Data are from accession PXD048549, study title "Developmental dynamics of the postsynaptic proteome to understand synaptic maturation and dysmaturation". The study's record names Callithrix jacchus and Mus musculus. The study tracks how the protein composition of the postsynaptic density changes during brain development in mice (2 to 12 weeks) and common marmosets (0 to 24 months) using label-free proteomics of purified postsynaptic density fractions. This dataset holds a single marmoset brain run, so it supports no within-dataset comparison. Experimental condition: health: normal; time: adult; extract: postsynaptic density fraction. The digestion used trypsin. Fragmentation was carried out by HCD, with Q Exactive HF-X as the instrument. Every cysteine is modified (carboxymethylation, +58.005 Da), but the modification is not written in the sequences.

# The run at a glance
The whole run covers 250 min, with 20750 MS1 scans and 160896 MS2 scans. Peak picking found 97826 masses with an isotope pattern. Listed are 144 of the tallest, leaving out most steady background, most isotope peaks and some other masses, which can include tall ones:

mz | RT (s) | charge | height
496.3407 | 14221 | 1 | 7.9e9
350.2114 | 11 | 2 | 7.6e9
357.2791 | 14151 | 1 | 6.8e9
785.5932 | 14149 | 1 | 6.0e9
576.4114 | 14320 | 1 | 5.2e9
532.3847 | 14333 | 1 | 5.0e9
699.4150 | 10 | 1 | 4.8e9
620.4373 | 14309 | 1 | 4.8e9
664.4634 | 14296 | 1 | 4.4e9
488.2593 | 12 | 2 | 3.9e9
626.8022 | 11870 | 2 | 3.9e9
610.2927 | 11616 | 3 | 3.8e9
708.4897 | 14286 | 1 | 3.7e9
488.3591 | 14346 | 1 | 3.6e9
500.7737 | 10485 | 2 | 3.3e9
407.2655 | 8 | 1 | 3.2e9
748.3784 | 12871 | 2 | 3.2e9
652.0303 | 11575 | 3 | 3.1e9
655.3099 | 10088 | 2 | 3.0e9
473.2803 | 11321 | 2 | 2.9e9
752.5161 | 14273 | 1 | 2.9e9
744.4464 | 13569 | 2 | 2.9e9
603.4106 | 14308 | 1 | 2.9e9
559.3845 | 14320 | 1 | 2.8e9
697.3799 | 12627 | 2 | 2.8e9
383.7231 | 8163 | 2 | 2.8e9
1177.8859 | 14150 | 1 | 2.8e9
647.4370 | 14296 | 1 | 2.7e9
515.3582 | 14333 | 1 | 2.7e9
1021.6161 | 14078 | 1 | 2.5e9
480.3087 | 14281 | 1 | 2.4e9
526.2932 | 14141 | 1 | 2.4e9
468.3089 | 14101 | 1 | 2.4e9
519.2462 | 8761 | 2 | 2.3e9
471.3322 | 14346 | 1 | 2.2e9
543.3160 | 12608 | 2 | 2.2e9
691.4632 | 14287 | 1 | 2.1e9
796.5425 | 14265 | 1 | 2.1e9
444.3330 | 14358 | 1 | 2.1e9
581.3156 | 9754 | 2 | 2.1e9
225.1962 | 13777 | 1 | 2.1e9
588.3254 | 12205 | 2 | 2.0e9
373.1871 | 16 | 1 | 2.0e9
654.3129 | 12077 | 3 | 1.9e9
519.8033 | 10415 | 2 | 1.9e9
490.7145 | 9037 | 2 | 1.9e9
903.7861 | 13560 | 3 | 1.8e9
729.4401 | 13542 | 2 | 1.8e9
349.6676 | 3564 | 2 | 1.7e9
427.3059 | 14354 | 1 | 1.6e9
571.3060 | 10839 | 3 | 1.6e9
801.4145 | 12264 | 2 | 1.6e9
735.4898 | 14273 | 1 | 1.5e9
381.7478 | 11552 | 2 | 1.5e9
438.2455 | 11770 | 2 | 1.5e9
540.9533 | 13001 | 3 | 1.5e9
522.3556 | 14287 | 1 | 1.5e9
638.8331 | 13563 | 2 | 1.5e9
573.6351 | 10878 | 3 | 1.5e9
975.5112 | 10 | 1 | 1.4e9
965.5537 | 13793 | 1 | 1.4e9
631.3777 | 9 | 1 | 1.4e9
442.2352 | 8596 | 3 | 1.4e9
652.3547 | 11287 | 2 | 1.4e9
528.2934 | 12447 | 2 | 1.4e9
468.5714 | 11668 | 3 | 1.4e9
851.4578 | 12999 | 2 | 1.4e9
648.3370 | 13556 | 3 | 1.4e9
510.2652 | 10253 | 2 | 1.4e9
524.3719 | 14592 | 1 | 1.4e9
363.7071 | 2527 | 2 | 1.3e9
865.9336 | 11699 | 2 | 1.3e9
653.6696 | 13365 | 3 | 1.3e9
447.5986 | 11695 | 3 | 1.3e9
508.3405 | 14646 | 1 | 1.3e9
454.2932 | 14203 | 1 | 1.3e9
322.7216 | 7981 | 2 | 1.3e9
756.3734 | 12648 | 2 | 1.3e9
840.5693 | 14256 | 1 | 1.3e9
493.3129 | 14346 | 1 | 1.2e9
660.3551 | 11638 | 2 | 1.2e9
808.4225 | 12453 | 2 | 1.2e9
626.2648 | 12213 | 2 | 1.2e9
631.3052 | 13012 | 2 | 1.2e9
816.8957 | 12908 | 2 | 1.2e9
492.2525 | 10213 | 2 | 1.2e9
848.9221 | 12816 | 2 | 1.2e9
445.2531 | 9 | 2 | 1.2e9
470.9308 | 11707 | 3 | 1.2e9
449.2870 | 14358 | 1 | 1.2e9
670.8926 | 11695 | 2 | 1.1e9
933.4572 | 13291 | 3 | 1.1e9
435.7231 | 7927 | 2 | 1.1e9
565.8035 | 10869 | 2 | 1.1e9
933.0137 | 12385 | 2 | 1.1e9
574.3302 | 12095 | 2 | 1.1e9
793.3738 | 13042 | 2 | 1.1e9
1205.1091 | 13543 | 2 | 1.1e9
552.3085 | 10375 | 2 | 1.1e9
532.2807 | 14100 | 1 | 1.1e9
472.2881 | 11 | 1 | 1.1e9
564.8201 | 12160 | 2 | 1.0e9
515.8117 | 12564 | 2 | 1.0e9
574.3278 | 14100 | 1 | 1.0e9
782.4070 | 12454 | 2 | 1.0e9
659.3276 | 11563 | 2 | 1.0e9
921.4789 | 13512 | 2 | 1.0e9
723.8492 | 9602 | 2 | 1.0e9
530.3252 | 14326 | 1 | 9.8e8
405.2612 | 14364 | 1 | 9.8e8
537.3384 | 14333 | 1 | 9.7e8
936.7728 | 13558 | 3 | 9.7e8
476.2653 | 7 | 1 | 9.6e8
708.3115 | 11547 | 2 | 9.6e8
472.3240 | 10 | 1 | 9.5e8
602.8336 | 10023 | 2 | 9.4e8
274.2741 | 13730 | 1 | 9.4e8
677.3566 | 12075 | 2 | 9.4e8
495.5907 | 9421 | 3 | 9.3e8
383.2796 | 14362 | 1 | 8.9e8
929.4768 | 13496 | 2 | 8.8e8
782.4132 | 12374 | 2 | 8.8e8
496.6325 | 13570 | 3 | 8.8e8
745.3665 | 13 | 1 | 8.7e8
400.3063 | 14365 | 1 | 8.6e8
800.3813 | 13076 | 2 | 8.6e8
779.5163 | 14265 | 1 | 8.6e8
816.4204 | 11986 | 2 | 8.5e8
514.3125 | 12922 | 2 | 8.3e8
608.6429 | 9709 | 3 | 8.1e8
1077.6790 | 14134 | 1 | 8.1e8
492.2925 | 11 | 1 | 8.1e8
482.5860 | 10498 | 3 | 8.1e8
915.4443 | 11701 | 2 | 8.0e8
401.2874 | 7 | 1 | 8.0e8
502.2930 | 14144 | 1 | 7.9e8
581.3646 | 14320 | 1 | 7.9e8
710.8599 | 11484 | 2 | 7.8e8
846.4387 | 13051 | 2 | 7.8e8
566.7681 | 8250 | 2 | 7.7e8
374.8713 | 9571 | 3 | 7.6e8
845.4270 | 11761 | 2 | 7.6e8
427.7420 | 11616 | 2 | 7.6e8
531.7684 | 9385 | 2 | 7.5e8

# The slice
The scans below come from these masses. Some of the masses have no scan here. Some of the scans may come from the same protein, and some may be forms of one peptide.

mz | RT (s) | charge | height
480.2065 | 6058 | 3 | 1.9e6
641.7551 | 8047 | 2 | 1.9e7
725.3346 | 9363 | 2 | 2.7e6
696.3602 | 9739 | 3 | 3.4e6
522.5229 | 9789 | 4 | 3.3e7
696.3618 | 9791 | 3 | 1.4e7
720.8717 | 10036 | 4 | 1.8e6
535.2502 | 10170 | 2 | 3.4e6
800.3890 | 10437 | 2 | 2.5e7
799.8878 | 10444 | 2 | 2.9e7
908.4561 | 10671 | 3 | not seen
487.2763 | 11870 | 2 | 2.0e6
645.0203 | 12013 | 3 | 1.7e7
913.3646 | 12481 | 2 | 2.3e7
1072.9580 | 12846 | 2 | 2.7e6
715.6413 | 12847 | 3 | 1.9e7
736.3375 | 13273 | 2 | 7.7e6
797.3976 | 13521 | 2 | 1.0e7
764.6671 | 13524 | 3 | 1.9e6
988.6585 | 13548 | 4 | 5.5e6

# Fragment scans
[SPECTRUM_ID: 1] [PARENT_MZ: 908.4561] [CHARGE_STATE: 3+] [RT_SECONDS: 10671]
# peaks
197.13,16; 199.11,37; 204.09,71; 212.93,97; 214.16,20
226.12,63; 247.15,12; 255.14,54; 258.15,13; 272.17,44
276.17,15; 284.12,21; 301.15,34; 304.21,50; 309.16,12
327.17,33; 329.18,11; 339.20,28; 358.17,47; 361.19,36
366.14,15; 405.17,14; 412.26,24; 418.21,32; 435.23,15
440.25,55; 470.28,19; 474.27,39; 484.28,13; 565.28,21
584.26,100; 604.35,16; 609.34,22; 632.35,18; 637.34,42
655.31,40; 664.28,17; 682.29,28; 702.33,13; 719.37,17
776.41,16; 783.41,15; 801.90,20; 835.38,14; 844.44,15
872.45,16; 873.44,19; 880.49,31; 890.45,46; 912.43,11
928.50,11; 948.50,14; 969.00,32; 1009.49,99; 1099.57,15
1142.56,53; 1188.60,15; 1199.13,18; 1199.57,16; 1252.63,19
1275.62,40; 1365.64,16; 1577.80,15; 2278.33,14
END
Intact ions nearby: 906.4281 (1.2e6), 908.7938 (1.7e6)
Best candidate: TPQISCVPQRPAGALHPEKAPEGPQG
Match confidence: 90%
Protein: Brevican core protein (BCAN, U3DP31)
Labelled peaks:
584.26: y6
1009.49: y10
226.12: internal PAG
440.25: b4
1142.56: y22++
358.17: y4
655.31: y7
199.11: b2
301.15: y3
327.17: b3
969.00: y19++
339.20: internal PQI
412.26: a4
284.12: y3-NH3
783.41: y8
1577.80: b15
309.16: b3-H2O
912.43: y9
329.18: internal QIS

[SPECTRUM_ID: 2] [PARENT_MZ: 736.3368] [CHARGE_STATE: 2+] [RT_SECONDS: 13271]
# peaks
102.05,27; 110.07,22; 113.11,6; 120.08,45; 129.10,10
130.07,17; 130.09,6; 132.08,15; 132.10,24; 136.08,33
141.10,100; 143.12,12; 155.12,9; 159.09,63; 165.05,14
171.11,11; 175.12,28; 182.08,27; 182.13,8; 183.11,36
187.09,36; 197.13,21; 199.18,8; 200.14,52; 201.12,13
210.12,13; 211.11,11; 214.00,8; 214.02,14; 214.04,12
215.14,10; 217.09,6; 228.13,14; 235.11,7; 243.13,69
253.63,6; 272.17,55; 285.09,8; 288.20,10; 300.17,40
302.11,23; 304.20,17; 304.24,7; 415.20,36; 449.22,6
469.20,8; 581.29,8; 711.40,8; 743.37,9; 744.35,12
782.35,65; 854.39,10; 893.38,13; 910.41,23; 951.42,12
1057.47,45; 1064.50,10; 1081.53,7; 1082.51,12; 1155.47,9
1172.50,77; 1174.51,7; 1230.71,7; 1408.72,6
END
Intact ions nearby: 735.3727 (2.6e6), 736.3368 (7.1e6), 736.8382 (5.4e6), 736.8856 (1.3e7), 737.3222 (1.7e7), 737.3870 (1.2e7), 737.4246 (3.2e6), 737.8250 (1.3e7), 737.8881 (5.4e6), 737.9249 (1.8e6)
Best candidate: LWDFQGFECIR
Match confidence: 99%
Protein: Platelet-activating factor acetylhydrolase IB subunit beta (Pafah1b1, P63005, Mus musculus)
Labelled peaks:
1172.50: y9
782.35: y6
159.09: immonium W
272.17: a2
120.08: immonium F
1057.47: y8
300.17: b2
415.20: b3
175.12: y1
102.05: immonium E
910.41: y7
893.38: y7-NH3
288.20: y2
1155.47: y9-NH3
449.22: y3

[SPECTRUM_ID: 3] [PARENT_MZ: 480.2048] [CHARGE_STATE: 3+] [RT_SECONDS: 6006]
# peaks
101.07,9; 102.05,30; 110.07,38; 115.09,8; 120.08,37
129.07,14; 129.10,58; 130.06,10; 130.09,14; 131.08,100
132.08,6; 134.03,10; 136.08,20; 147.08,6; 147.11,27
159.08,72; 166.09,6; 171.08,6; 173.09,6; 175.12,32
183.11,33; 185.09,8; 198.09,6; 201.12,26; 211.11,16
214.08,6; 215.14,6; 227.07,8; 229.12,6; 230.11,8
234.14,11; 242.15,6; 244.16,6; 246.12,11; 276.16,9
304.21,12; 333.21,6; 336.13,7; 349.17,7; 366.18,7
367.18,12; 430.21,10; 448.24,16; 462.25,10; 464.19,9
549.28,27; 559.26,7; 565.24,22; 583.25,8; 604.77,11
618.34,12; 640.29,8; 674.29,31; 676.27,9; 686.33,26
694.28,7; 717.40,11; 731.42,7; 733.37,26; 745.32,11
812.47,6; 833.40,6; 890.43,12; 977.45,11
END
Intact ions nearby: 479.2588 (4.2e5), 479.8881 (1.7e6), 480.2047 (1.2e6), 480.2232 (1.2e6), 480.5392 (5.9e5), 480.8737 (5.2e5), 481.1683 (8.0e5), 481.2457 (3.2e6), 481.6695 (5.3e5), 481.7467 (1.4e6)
Best candidate: RSWEDAETQCR
Match confidence: 90%
Protein: Brevican core protein (BCAN, U3DP31)
Labelled peaks:
175.12: y1
674.29: b5
102.05: immonium E
565.24: y4
745.32: b6
430.21: b3
464.19: y3
101.07: immonium Q
676.27: y5-H2O
559.26: b4
336.13: y2
694.28: y5

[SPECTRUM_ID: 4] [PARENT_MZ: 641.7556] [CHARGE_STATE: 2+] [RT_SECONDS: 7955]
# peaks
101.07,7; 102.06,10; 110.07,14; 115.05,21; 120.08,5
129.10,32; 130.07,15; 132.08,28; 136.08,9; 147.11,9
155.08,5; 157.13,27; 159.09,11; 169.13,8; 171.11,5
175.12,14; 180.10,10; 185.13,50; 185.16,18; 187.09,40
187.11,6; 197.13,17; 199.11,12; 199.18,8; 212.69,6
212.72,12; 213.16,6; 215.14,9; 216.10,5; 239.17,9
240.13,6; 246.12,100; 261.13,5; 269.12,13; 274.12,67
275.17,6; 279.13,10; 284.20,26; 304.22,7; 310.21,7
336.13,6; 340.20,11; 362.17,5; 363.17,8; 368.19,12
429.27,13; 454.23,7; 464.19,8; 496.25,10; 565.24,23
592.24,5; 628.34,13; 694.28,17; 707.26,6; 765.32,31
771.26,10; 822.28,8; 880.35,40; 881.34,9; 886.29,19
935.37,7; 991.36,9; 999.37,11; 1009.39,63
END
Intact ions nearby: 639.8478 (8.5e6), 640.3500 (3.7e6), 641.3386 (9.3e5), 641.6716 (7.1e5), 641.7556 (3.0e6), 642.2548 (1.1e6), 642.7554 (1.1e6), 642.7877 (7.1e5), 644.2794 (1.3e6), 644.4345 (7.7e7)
Compared with scan 3, this peptide measures about 156.10 Da lighter. Recurring here: scan 3's y1, y2, y3, y4 and y5. Shifted by that mass: scan 3's b3 to 274.12 (b2 here).
Best candidate: SWEDAETQCR
Match confidence: 99%
Protein: Brevican core protein (BCAN, U3DP31)
Labelled peaks:
246.12: a2
274.12: b2
1009.39: y8
880.35: y7
765.32: y6
565.24: y4
694.28: y5
175.12: y1
159.09: immonium W
102.06: immonium E
991.36: y8-H2O
464.19: y3
101.07: immonium Q
336.13: y2

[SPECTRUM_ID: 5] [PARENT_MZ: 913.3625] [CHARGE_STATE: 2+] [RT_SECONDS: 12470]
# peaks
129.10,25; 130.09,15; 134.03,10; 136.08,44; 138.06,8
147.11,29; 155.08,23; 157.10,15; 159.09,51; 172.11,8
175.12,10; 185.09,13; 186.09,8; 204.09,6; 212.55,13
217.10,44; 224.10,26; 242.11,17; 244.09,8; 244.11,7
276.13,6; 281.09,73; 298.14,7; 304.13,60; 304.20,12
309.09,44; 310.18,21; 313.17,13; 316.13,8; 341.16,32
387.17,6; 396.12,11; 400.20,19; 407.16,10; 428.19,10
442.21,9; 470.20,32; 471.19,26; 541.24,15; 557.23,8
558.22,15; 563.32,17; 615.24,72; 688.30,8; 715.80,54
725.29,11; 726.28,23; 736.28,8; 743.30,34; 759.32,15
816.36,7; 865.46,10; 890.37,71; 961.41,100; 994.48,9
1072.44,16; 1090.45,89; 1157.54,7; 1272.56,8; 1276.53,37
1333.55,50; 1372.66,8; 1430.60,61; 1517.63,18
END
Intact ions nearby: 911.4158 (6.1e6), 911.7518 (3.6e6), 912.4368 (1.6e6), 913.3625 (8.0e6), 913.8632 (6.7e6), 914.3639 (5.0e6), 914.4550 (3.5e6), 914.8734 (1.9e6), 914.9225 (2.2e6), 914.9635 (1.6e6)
Best candidate: FCSPGWEAFQGSCYK
Match confidence: 99%
Protein: Brevican core protein (BCAN, U3DP31)
Labelled peaks:
961.41: y8
1090.45: y9
281.09: a2
615.24: y5
890.37: y7
1430.60: y12
715.80: y12++
159.09: immonium W
1333.55: y11
136.08: immonium Y
309.09: b2
1276.53: y10
743.30: y6
341.16: internal PGW
470.20: internal PGWE
147.11: y1
471.19: y3
224.10: internal SPG-H2O
129.10: y1-H2O
726.28: y6-NH3
155.08: internal PG
310.18: y2
1517.63: y13
242.11: internal SPG
1072.44: y9-H2O
558.22: y4
759.32: y13++
541.24: internal PGWEA
157.10: internal SP-CO
130.09: y1-NH3
185.09: internal SP
725.29: y6-H2O
396.12: b3
428.19: internal SPGW
736.28: b6
316.13: internal WE
688.30: internal PGWEAF
186.09: internal QG
244.11: internal GW
387.17: internal WEA
276.13: internal FQ

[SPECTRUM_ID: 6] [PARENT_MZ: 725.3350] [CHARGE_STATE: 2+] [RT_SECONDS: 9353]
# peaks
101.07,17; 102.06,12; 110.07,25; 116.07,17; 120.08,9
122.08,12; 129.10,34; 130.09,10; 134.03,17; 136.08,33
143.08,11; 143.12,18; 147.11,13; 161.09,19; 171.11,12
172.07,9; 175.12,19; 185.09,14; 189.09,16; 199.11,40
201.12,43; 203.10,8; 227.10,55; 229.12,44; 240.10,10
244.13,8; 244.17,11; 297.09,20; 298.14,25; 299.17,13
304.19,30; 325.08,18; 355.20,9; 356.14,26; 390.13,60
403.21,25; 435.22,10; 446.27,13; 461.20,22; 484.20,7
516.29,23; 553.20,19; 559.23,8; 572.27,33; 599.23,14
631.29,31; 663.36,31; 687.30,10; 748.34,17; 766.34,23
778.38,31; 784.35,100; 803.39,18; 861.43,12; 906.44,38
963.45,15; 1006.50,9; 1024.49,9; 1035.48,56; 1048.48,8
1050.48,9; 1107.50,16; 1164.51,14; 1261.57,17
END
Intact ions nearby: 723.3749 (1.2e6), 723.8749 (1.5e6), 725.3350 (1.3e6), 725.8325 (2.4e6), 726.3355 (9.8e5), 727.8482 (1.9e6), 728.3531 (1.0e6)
Best candidate: STPEEQDFINNR
Match confidence: 99%
Protein: Brevican core protein (BCAN, U3DP31)
Labelled peaks:
1035.48: y8
906.44: y7
631.29: y10++
778.38: y6
663.36: y5
356.14: internal PEE
403.21: y3
516.29: y4
161.09: a2
175.12: y1
101.07: immonium Q
1261.57: y10
189.09: b2
599.23: internal PEEQD
1164.51: y9
102.06: immonium E
120.08: immonium F
484.20: internal PEEQ

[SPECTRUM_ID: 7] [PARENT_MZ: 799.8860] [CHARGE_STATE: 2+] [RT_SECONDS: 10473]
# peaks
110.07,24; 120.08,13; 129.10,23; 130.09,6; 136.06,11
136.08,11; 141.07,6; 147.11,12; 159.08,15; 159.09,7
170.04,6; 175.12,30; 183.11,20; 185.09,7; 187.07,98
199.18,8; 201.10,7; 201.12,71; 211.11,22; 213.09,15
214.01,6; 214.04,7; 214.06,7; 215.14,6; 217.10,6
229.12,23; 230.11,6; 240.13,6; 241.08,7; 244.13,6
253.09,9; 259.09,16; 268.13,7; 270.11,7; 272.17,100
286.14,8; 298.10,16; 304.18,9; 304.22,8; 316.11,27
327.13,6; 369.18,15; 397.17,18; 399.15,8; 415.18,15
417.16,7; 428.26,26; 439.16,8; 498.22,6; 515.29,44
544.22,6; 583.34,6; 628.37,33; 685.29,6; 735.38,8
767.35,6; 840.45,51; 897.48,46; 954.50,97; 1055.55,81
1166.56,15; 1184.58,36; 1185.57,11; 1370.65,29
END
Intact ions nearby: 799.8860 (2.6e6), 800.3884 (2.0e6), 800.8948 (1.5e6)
Best candidate: EVGEETGGPDLSGVPR
Match confidence: 99%
Protein: Brevican core protein (BCAN, U3DP31)
Labelled peaks:
272.17: y2
187.07: internal GE
954.50: y10
1055.55: y11
201.12: a2
840.45: y8
897.48: y9
515.29: y5
1184.58: y12
628.37: y6
175.12: y1
1370.65: y14
316.11: internal GEE
428.26: y4
229.12: b2
211.11: b2-H2O
397.17: b4-H2O
259.09: internal EE
298.10: internal GEE-H2O
213.09: internal PD
159.08: internal TG
415.18: b4
286.14: b3
270.11: internal GPD
241.08: internal EE-H2O
185.09: internal PD-CO
268.13: b3-H2O
244.13: internal SGV
141.07: internal TG-H2O
327.13: internal GGPD
544.22: b5

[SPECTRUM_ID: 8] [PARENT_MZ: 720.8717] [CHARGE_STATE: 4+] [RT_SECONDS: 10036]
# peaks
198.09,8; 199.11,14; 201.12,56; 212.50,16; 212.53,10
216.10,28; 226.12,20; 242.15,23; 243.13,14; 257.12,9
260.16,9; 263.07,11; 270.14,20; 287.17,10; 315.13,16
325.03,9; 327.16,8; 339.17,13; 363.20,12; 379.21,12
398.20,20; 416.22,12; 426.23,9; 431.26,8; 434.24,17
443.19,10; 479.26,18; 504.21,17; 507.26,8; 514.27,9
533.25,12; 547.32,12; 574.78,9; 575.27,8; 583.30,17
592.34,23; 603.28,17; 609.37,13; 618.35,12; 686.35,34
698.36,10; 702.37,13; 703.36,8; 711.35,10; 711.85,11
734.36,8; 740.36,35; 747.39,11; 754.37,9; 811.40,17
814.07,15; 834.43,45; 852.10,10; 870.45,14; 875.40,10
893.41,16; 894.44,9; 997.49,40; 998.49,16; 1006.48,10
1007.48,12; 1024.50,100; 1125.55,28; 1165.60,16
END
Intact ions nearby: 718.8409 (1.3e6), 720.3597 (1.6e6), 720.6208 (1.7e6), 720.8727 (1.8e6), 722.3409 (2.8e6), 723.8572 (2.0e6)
Best candidate: TPQISCVPQRPAGALHPEKAPEGPQGR with an M+1 precursor
Match confidence: 90%
Protein: Brevican core protein (BCAN, U3DP31)
Labelled peaks:
740.36: y7
583.30: y11++
811.40: y8
1165.60: y11
814.07: y23+++
199.11: b2
574.78: y11-NH3++
514.27: y5
327.16: b3

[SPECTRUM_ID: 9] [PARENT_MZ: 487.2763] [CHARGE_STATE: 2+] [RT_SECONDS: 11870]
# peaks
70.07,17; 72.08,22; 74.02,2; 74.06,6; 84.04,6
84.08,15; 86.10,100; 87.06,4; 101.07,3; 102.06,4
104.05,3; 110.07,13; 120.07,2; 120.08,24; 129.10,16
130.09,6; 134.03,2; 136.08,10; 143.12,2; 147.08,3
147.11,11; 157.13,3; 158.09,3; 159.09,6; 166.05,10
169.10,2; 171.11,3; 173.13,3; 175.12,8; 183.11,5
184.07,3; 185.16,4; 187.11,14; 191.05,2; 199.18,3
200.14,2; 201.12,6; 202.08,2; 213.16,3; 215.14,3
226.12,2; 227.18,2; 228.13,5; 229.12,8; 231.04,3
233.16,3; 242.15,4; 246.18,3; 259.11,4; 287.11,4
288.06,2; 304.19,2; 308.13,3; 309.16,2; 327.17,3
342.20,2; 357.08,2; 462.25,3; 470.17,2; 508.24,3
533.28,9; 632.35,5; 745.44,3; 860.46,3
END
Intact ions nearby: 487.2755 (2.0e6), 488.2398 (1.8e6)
Best candidate: LDLVATWR
Match confidence: 50%
Competing matches: IDLVATWR (50%)
Protein: Potassium voltage-gated channel subfamily KQT member 3 (Kcnq3, Q8K3F6, Mus musculus)
Labelled peaks (first sequence):
86.10: immonium L/I
72.08: immonium V
533.28: y4
229.12: b2
175.12: y1
201.12: a2
74.06: immonium T
159.09: immonium W
632.35: y5
185.16: internal LV-CO
745.44: y6
462.25: y3
158.09: y1-NH3
860.46: y7
171.11: internal VA
213.16: internal LV
342.20: b3
143.12: internal VA-CO

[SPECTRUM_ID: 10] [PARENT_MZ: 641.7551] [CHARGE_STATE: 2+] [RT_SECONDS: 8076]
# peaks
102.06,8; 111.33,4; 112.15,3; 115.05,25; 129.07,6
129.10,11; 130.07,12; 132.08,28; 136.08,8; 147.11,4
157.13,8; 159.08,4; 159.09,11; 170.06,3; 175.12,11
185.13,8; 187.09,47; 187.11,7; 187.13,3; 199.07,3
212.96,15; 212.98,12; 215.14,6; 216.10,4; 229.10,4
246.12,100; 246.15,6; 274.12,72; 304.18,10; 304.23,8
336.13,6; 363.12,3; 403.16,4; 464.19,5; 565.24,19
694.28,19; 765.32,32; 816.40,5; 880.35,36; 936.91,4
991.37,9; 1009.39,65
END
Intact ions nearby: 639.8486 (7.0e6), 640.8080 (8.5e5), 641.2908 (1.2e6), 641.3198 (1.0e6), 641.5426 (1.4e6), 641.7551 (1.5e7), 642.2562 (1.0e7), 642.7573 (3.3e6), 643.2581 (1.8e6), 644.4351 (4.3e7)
The same precursor as scan 4, but 2 min later. Recurring here: scan 4's y1, y2, y3, y4, y5, y6, y7 and y8.
Best candidate: SWEDAETQCR
Match confidence: 99%
Protein: Brevican core protein (BCAN, U3DP31)
Labelled peaks:
246.12: a2
274.12: b2
1009.39: y8
880.35: y7
765.32: y6
565.24: y4
694.28: y5
175.12: y1
159.09: immonium W
991.37: y8-H2O
102.06: immonium E
336.13: y2
464.19: y3
403.16: b3

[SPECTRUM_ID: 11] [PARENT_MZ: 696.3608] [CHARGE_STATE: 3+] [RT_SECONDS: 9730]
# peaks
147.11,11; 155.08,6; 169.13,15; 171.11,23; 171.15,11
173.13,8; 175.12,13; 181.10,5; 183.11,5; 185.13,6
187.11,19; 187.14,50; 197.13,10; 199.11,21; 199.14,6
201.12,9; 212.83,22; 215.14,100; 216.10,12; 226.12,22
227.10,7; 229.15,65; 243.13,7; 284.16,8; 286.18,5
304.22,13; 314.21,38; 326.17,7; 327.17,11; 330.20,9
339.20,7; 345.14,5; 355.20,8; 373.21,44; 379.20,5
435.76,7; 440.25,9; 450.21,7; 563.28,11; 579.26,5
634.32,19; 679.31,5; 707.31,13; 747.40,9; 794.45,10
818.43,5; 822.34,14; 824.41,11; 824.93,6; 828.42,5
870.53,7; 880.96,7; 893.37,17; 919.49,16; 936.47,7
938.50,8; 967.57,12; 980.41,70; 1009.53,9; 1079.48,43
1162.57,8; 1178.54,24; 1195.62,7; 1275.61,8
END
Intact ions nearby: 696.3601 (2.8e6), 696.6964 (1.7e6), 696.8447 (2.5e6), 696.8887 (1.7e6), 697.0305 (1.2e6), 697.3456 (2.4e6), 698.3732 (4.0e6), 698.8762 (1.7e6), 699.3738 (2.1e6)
Compared with scan 1, this peptide measures about 636.29 Da lighter. Recurring here: that scan's b2, b3 and b4. Moved by the same mass, divided by the ion's charge: that scan's y10 to 373.21 (y3 here), y22++ to 824.41 (y15++ here).
Best candidate: TPQISCVPQRPAGALHPEK
Match confidence: 90%
Protein: Brevican core protein (BCAN, U3DP31)
Labelled peaks:
373.21: y3
171.11: a2
199.11: b2
187.11: y3++
327.17: b3
824.41: y15++
147.11: y1
440.25: b4
355.20: y3-H2O
880.96: y16++
936.47: y17-NH3++
181.10: b2-H2O

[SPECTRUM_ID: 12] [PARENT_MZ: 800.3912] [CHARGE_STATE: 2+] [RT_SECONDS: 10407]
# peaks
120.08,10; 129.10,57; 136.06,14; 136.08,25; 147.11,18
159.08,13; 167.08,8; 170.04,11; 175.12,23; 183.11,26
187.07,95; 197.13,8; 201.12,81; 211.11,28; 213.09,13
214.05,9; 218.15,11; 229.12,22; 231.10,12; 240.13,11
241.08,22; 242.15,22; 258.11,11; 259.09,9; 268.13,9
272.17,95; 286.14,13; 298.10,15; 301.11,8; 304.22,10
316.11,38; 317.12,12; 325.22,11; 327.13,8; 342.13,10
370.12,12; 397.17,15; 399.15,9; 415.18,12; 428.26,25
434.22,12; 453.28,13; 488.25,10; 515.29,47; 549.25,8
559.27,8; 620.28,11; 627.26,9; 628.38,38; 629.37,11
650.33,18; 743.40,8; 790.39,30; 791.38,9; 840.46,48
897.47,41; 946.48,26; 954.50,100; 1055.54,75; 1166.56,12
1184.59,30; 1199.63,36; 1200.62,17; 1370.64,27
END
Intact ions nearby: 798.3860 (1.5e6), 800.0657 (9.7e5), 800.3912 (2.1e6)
Best candidate: EVGEETGGPDLSGVPR with an M+1 precursor
Match confidence: 99%
Protein: Brevican core protein (BCAN, U3DP31)
Labelled peaks:
954.50: y10
187.07: internal GE
272.17: y2
201.12: a2
1055.54: y11
840.46: y8
515.29: y5
897.47: y9
628.38: y6
316.11: internal GEE
1184.59: y12
211.11: b2-H2O
1370.64: y14
428.26: y4
175.12: y1
229.12: b2
241.08: internal EE-H2O
397.17: b4-H2O
298.10: internal GEE-H2O
213.09: internal PD
286.14: b3
159.08: internal TG
1166.56: y12-H2O
231.10: internal ET
415.18: b4
627.26: b6-H2O
791.38: p-NH3++
259.09: internal EE
268.13: b3-H2O
743.40: y7
327.13: internal GGPD
197.13: internal VP

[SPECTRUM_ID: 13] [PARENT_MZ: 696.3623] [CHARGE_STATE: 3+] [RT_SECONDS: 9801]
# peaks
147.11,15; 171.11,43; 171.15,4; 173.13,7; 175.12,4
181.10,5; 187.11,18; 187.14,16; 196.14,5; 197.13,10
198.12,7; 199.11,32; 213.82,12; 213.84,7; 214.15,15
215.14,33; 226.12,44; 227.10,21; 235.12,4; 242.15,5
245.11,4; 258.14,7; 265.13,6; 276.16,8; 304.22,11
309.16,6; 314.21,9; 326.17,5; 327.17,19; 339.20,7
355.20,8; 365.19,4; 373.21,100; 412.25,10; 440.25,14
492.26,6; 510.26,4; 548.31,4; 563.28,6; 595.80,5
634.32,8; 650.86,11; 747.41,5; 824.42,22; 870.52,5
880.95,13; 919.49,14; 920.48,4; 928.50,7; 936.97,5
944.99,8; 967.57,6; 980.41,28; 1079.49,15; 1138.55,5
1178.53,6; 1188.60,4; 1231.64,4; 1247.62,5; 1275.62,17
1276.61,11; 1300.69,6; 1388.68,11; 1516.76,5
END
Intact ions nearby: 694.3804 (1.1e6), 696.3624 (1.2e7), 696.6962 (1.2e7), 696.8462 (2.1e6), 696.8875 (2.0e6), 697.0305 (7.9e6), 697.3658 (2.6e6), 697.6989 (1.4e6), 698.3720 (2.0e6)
The same precursor as scan 11. The peaks in common include that scan's b2, b3, b4, y1, y3, y3++, y15++ and y16++.
Best candidate: TPQISCVPQRPAGALHPEK
Match confidence: 99%
Protein: Brevican core protein (BCAN, U3DP31)
Labelled peaks:
373.21: y3
226.12: internal PQ
171.11: a2
199.11: b2
824.42: y15++
227.10: internal PE
327.17: b3
187.11: y3++
214.15: internal QI-CO
147.11: y1
919.49: y9
440.25: b4
880.95: y16++
650.86: y12++
412.25: a4
197.13: internal VP
276.16: y2
355.20: y3-H2O
944.99: y17++
258.14: y2-H2O
198.12: internal PQ-CO
339.20: internal PQI
1300.69: y12
492.26: y4-H2O
309.16: b3-H2O
1247.62: b11-H2O
181.10: b2-H2O
242.15: internal QI
235.12: internal HP
510.26: y4

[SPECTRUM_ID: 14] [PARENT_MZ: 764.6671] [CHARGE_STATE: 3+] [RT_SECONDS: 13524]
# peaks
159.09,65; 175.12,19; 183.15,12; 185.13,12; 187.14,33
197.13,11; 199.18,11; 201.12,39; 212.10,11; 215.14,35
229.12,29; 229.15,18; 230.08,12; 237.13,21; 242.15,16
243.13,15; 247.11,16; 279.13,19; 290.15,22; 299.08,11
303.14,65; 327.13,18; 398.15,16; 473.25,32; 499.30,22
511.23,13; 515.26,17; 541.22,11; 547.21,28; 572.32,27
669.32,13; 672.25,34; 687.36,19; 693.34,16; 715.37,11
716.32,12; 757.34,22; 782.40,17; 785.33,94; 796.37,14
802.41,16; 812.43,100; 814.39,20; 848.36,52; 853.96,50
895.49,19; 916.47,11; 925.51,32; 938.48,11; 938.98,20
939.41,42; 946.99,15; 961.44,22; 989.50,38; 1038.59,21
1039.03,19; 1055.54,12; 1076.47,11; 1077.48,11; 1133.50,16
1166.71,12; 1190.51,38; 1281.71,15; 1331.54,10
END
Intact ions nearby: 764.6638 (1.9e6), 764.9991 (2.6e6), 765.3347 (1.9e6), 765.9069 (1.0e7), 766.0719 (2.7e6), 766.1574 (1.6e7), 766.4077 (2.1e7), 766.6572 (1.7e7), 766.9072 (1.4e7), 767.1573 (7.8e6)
Best candidate: VHCLCLPGYGGDLCDVGLHF
Match confidence: 99%
Protein: Brevican core protein (BCAN, U3DP31)
Labelled peaks:
785.33: b6
303.14: y2
848.36: y7
939.41: b8
1190.51: y11
672.25: b5
473.25: y4
547.21: internal PGYGGD
572.32: y5
961.44: y8
757.34: a6
237.13: b2
247.11: b4-H2O++
1133.50: y10
398.15: b3
511.23: b4
230.08: internal GGD
1076.47: y9
1331.54: b12

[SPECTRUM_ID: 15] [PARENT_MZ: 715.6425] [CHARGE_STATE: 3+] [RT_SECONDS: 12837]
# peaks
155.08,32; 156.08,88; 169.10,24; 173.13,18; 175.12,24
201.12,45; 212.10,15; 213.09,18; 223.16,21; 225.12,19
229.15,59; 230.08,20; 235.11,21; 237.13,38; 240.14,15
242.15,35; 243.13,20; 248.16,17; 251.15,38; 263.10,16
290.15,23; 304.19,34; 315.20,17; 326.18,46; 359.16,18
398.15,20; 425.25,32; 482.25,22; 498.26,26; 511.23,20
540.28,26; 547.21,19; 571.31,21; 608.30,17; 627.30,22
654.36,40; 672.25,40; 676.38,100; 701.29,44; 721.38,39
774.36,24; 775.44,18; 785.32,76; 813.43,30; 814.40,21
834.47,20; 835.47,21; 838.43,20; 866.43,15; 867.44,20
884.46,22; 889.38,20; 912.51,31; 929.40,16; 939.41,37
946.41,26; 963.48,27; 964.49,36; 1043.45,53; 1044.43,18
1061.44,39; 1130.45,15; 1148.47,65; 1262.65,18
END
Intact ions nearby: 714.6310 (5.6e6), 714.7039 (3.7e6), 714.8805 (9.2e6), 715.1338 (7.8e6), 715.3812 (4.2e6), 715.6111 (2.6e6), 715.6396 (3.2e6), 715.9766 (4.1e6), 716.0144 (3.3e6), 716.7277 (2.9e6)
Relative to scan 14, the neutral mass is about 147.07 Da lighter. Recurring here: that scan's b2, b3, b4, b5 and b8. Shifted by that mass: scan 14's y2 to 156.08 (y1 here), y4 to 326.18 (y3 here), y5 to 425.25 (y4 here), y7 to 701.29 (y6 here), y9 to 929.40 (y8 here).
Best candidate: VHCLCLPGYGGDLCDVGLH
Match confidence: 99%
Protein: Brevican core protein (BCAN, U3DP31)
Labelled peaks:
156.08: y1
1043.45: y10
326.18: y3
701.29: y6
672.25: b5
251.15: y2-H2O
237.13: b2
939.41: b8
425.25: y4
540.28: y5
511.23: b4
230.08: internal GGD
398.15: b3
547.21: internal PGYGGD
929.40: y8

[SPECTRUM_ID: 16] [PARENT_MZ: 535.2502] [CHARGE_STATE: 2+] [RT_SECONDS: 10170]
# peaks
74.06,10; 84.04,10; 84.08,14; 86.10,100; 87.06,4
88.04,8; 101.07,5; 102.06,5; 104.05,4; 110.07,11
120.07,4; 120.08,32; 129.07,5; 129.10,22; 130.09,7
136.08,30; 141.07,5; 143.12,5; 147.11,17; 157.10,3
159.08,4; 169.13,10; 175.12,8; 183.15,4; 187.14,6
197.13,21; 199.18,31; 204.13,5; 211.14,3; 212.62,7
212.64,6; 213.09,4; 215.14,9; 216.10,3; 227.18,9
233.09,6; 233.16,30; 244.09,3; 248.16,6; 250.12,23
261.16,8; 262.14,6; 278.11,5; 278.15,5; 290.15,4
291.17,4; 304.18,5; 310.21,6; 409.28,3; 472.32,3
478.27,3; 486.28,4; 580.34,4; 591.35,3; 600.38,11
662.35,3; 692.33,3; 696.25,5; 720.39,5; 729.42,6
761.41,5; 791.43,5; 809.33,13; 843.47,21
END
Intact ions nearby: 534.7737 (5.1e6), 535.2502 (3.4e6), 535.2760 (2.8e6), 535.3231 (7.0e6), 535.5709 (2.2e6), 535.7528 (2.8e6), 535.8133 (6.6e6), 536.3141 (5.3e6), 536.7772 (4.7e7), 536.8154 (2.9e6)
Best candidate: FILSCADDK
Match confidence: 90%
Protein: Platelet-activating factor acetylhydrolase IB subunit beta (Pafah1b1, P63005, Mus musculus)
Labelled peaks:
86.10: immonium L/I
120.08: immonium F
233.16: a2
129.10: y1-H2O
147.11: y1
84.08: immonium K-NH3
809.33: y7
261.16: b2
88.04: immonium D
130.09: y1-NH3
262.14: y2
696.25: y6

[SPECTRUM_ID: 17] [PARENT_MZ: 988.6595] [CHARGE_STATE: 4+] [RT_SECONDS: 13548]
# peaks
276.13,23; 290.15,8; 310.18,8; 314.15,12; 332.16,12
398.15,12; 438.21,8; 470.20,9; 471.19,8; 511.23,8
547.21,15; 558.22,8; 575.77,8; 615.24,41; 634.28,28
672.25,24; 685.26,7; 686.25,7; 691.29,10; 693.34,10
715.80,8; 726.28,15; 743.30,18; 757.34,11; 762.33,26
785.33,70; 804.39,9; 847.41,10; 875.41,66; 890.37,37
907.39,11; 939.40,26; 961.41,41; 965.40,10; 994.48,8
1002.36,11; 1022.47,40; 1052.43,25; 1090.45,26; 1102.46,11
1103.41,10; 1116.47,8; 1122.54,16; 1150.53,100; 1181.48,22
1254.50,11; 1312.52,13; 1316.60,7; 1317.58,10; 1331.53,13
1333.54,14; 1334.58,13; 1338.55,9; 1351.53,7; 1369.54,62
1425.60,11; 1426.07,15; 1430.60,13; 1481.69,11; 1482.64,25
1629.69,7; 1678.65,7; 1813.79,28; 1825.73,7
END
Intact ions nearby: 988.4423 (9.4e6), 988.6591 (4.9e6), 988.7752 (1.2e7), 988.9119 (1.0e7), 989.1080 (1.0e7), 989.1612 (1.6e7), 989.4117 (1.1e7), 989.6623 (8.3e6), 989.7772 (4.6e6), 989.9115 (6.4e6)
Compared with scan 14, this peptide measures about 1659.63 Da heavier. Shared peaks include that scan's b3, b4, b5, b6, b8 and b12.
Best candidate: VHCLCLPGYGGDLCDVGLHFCSPGWEAFQGSCYK
Match confidence: 99%
Protein: Brevican core protein (BCAN, U3DP31)
Labelled peaks:
785.33: b6
961.41: y8
615.24: y5
890.37: y7
939.40: b8
1090.45: y9
672.25: b5
743.30: y6
726.28: y6-NH3
547.21: internal PGYGGD
1333.54: y11
1430.60: y12
1331.53: b12
398.15: b3
1254.50: y21++
757.34: a6
1102.46: b9
470.20: b8++
1338.55: b24++
511.23: b4
558.22: y4
310.18: y2
471.19: y3
715.80: y12++
1116.47: y19++
1825.73: y15
1678.65: y14

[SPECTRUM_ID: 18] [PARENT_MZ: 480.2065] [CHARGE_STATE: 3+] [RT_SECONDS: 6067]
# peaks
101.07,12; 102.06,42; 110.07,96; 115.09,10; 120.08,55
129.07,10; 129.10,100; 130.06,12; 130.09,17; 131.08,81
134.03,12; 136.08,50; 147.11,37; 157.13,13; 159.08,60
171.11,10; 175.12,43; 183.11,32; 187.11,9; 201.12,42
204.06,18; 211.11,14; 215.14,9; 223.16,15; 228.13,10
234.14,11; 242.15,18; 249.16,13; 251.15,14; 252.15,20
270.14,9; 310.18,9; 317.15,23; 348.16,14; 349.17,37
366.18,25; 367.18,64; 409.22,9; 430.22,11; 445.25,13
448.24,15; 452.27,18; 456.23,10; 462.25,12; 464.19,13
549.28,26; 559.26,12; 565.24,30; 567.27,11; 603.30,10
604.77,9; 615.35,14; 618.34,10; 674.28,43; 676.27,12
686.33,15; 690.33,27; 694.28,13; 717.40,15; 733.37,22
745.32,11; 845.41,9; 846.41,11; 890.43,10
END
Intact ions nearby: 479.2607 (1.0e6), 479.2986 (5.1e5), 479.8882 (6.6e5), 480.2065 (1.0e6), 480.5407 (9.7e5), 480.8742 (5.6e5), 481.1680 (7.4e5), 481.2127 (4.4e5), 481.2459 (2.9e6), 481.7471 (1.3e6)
The same precursor as scan 3. The peaks in common include scan 3's b3, b4, b5, b6, y1, y3, y4 and y5.
Best candidate: RSWEDAETQCR
Match confidence: 90%
Protein: Brevican core protein (BCAN, U3DP31)
Labelled peaks:
175.12: y1
674.28: b5
102.06: immonium E
565.24: y4
694.28: y5
464.19: y3
101.07: immonium Q
676.27: y5-H2O
559.26: b4
745.32: b6
430.22: b3

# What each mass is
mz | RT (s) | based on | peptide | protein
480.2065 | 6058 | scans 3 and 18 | RSWEDAETQCR | BCAN
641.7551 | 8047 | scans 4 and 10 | SWEDAETQCR | BCAN
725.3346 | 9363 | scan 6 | STPEEQDFINNR | BCAN
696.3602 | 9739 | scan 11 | TPQISCVPQRPAGALHPEK | BCAN
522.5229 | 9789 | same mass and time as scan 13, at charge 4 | TPQISCVPQRPAGALHPEK | BCAN
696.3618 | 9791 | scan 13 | TPQISCVPQRPAGALHPEK | BCAN
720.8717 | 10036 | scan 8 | TPQISCVPQRPAGALHPEKAPEGPQGR with an M+1 precursor | BCAN
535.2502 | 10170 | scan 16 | FILSCADDK | Pafah1b1
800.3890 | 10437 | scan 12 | EVGEETGGPDLSGVPR with an M+1 precursor | BCAN
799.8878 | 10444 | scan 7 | EVGEETGGPDLSGVPR | BCAN
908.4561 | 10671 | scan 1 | TPQISCVPQRPAGALHPEKAPEGPQG | BCAN
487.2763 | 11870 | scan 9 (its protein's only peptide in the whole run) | LDLVATWR (I or L uncertain) | Kcnq3 (rests on one peptide)
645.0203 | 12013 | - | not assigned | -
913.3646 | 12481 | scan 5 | FCSPGWEAFQGSCYK | BCAN
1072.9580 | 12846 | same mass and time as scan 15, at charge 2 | VHCLCLPGYGGDLCDVGLH | BCAN
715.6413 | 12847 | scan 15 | VHCLCLPGYGGDLCDVGLH | BCAN
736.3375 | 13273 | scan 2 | LWDFQGFECIR | Pafah1b1
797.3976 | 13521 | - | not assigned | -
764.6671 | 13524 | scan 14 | VHCLCLPGYGGDLCDVGLHF | BCAN
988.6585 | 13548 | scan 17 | VHCLCLPGYGGDLCDVGLHFCSPGWEAFQGSCYK | BCAN

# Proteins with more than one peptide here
- Scans 1, 3, 4, 5, 6, 7, 8, 10, 11, 12, 13, 14, 15, 17 and 18: 11 peptides of Brevican core protein (BCAN, U3DP31). These scans cover residues 561-576, 665-698, 704-714, 724-735 and 863-889 of its 908 residues.
- Scans 2 and 16: 2 peptides of Platelet-activating factor acetylhydrolase IB subunit beta (Pafah1b1, P63005, Mus musculus). These scans cover residues 176-186 and 352-360 of its 410 residues.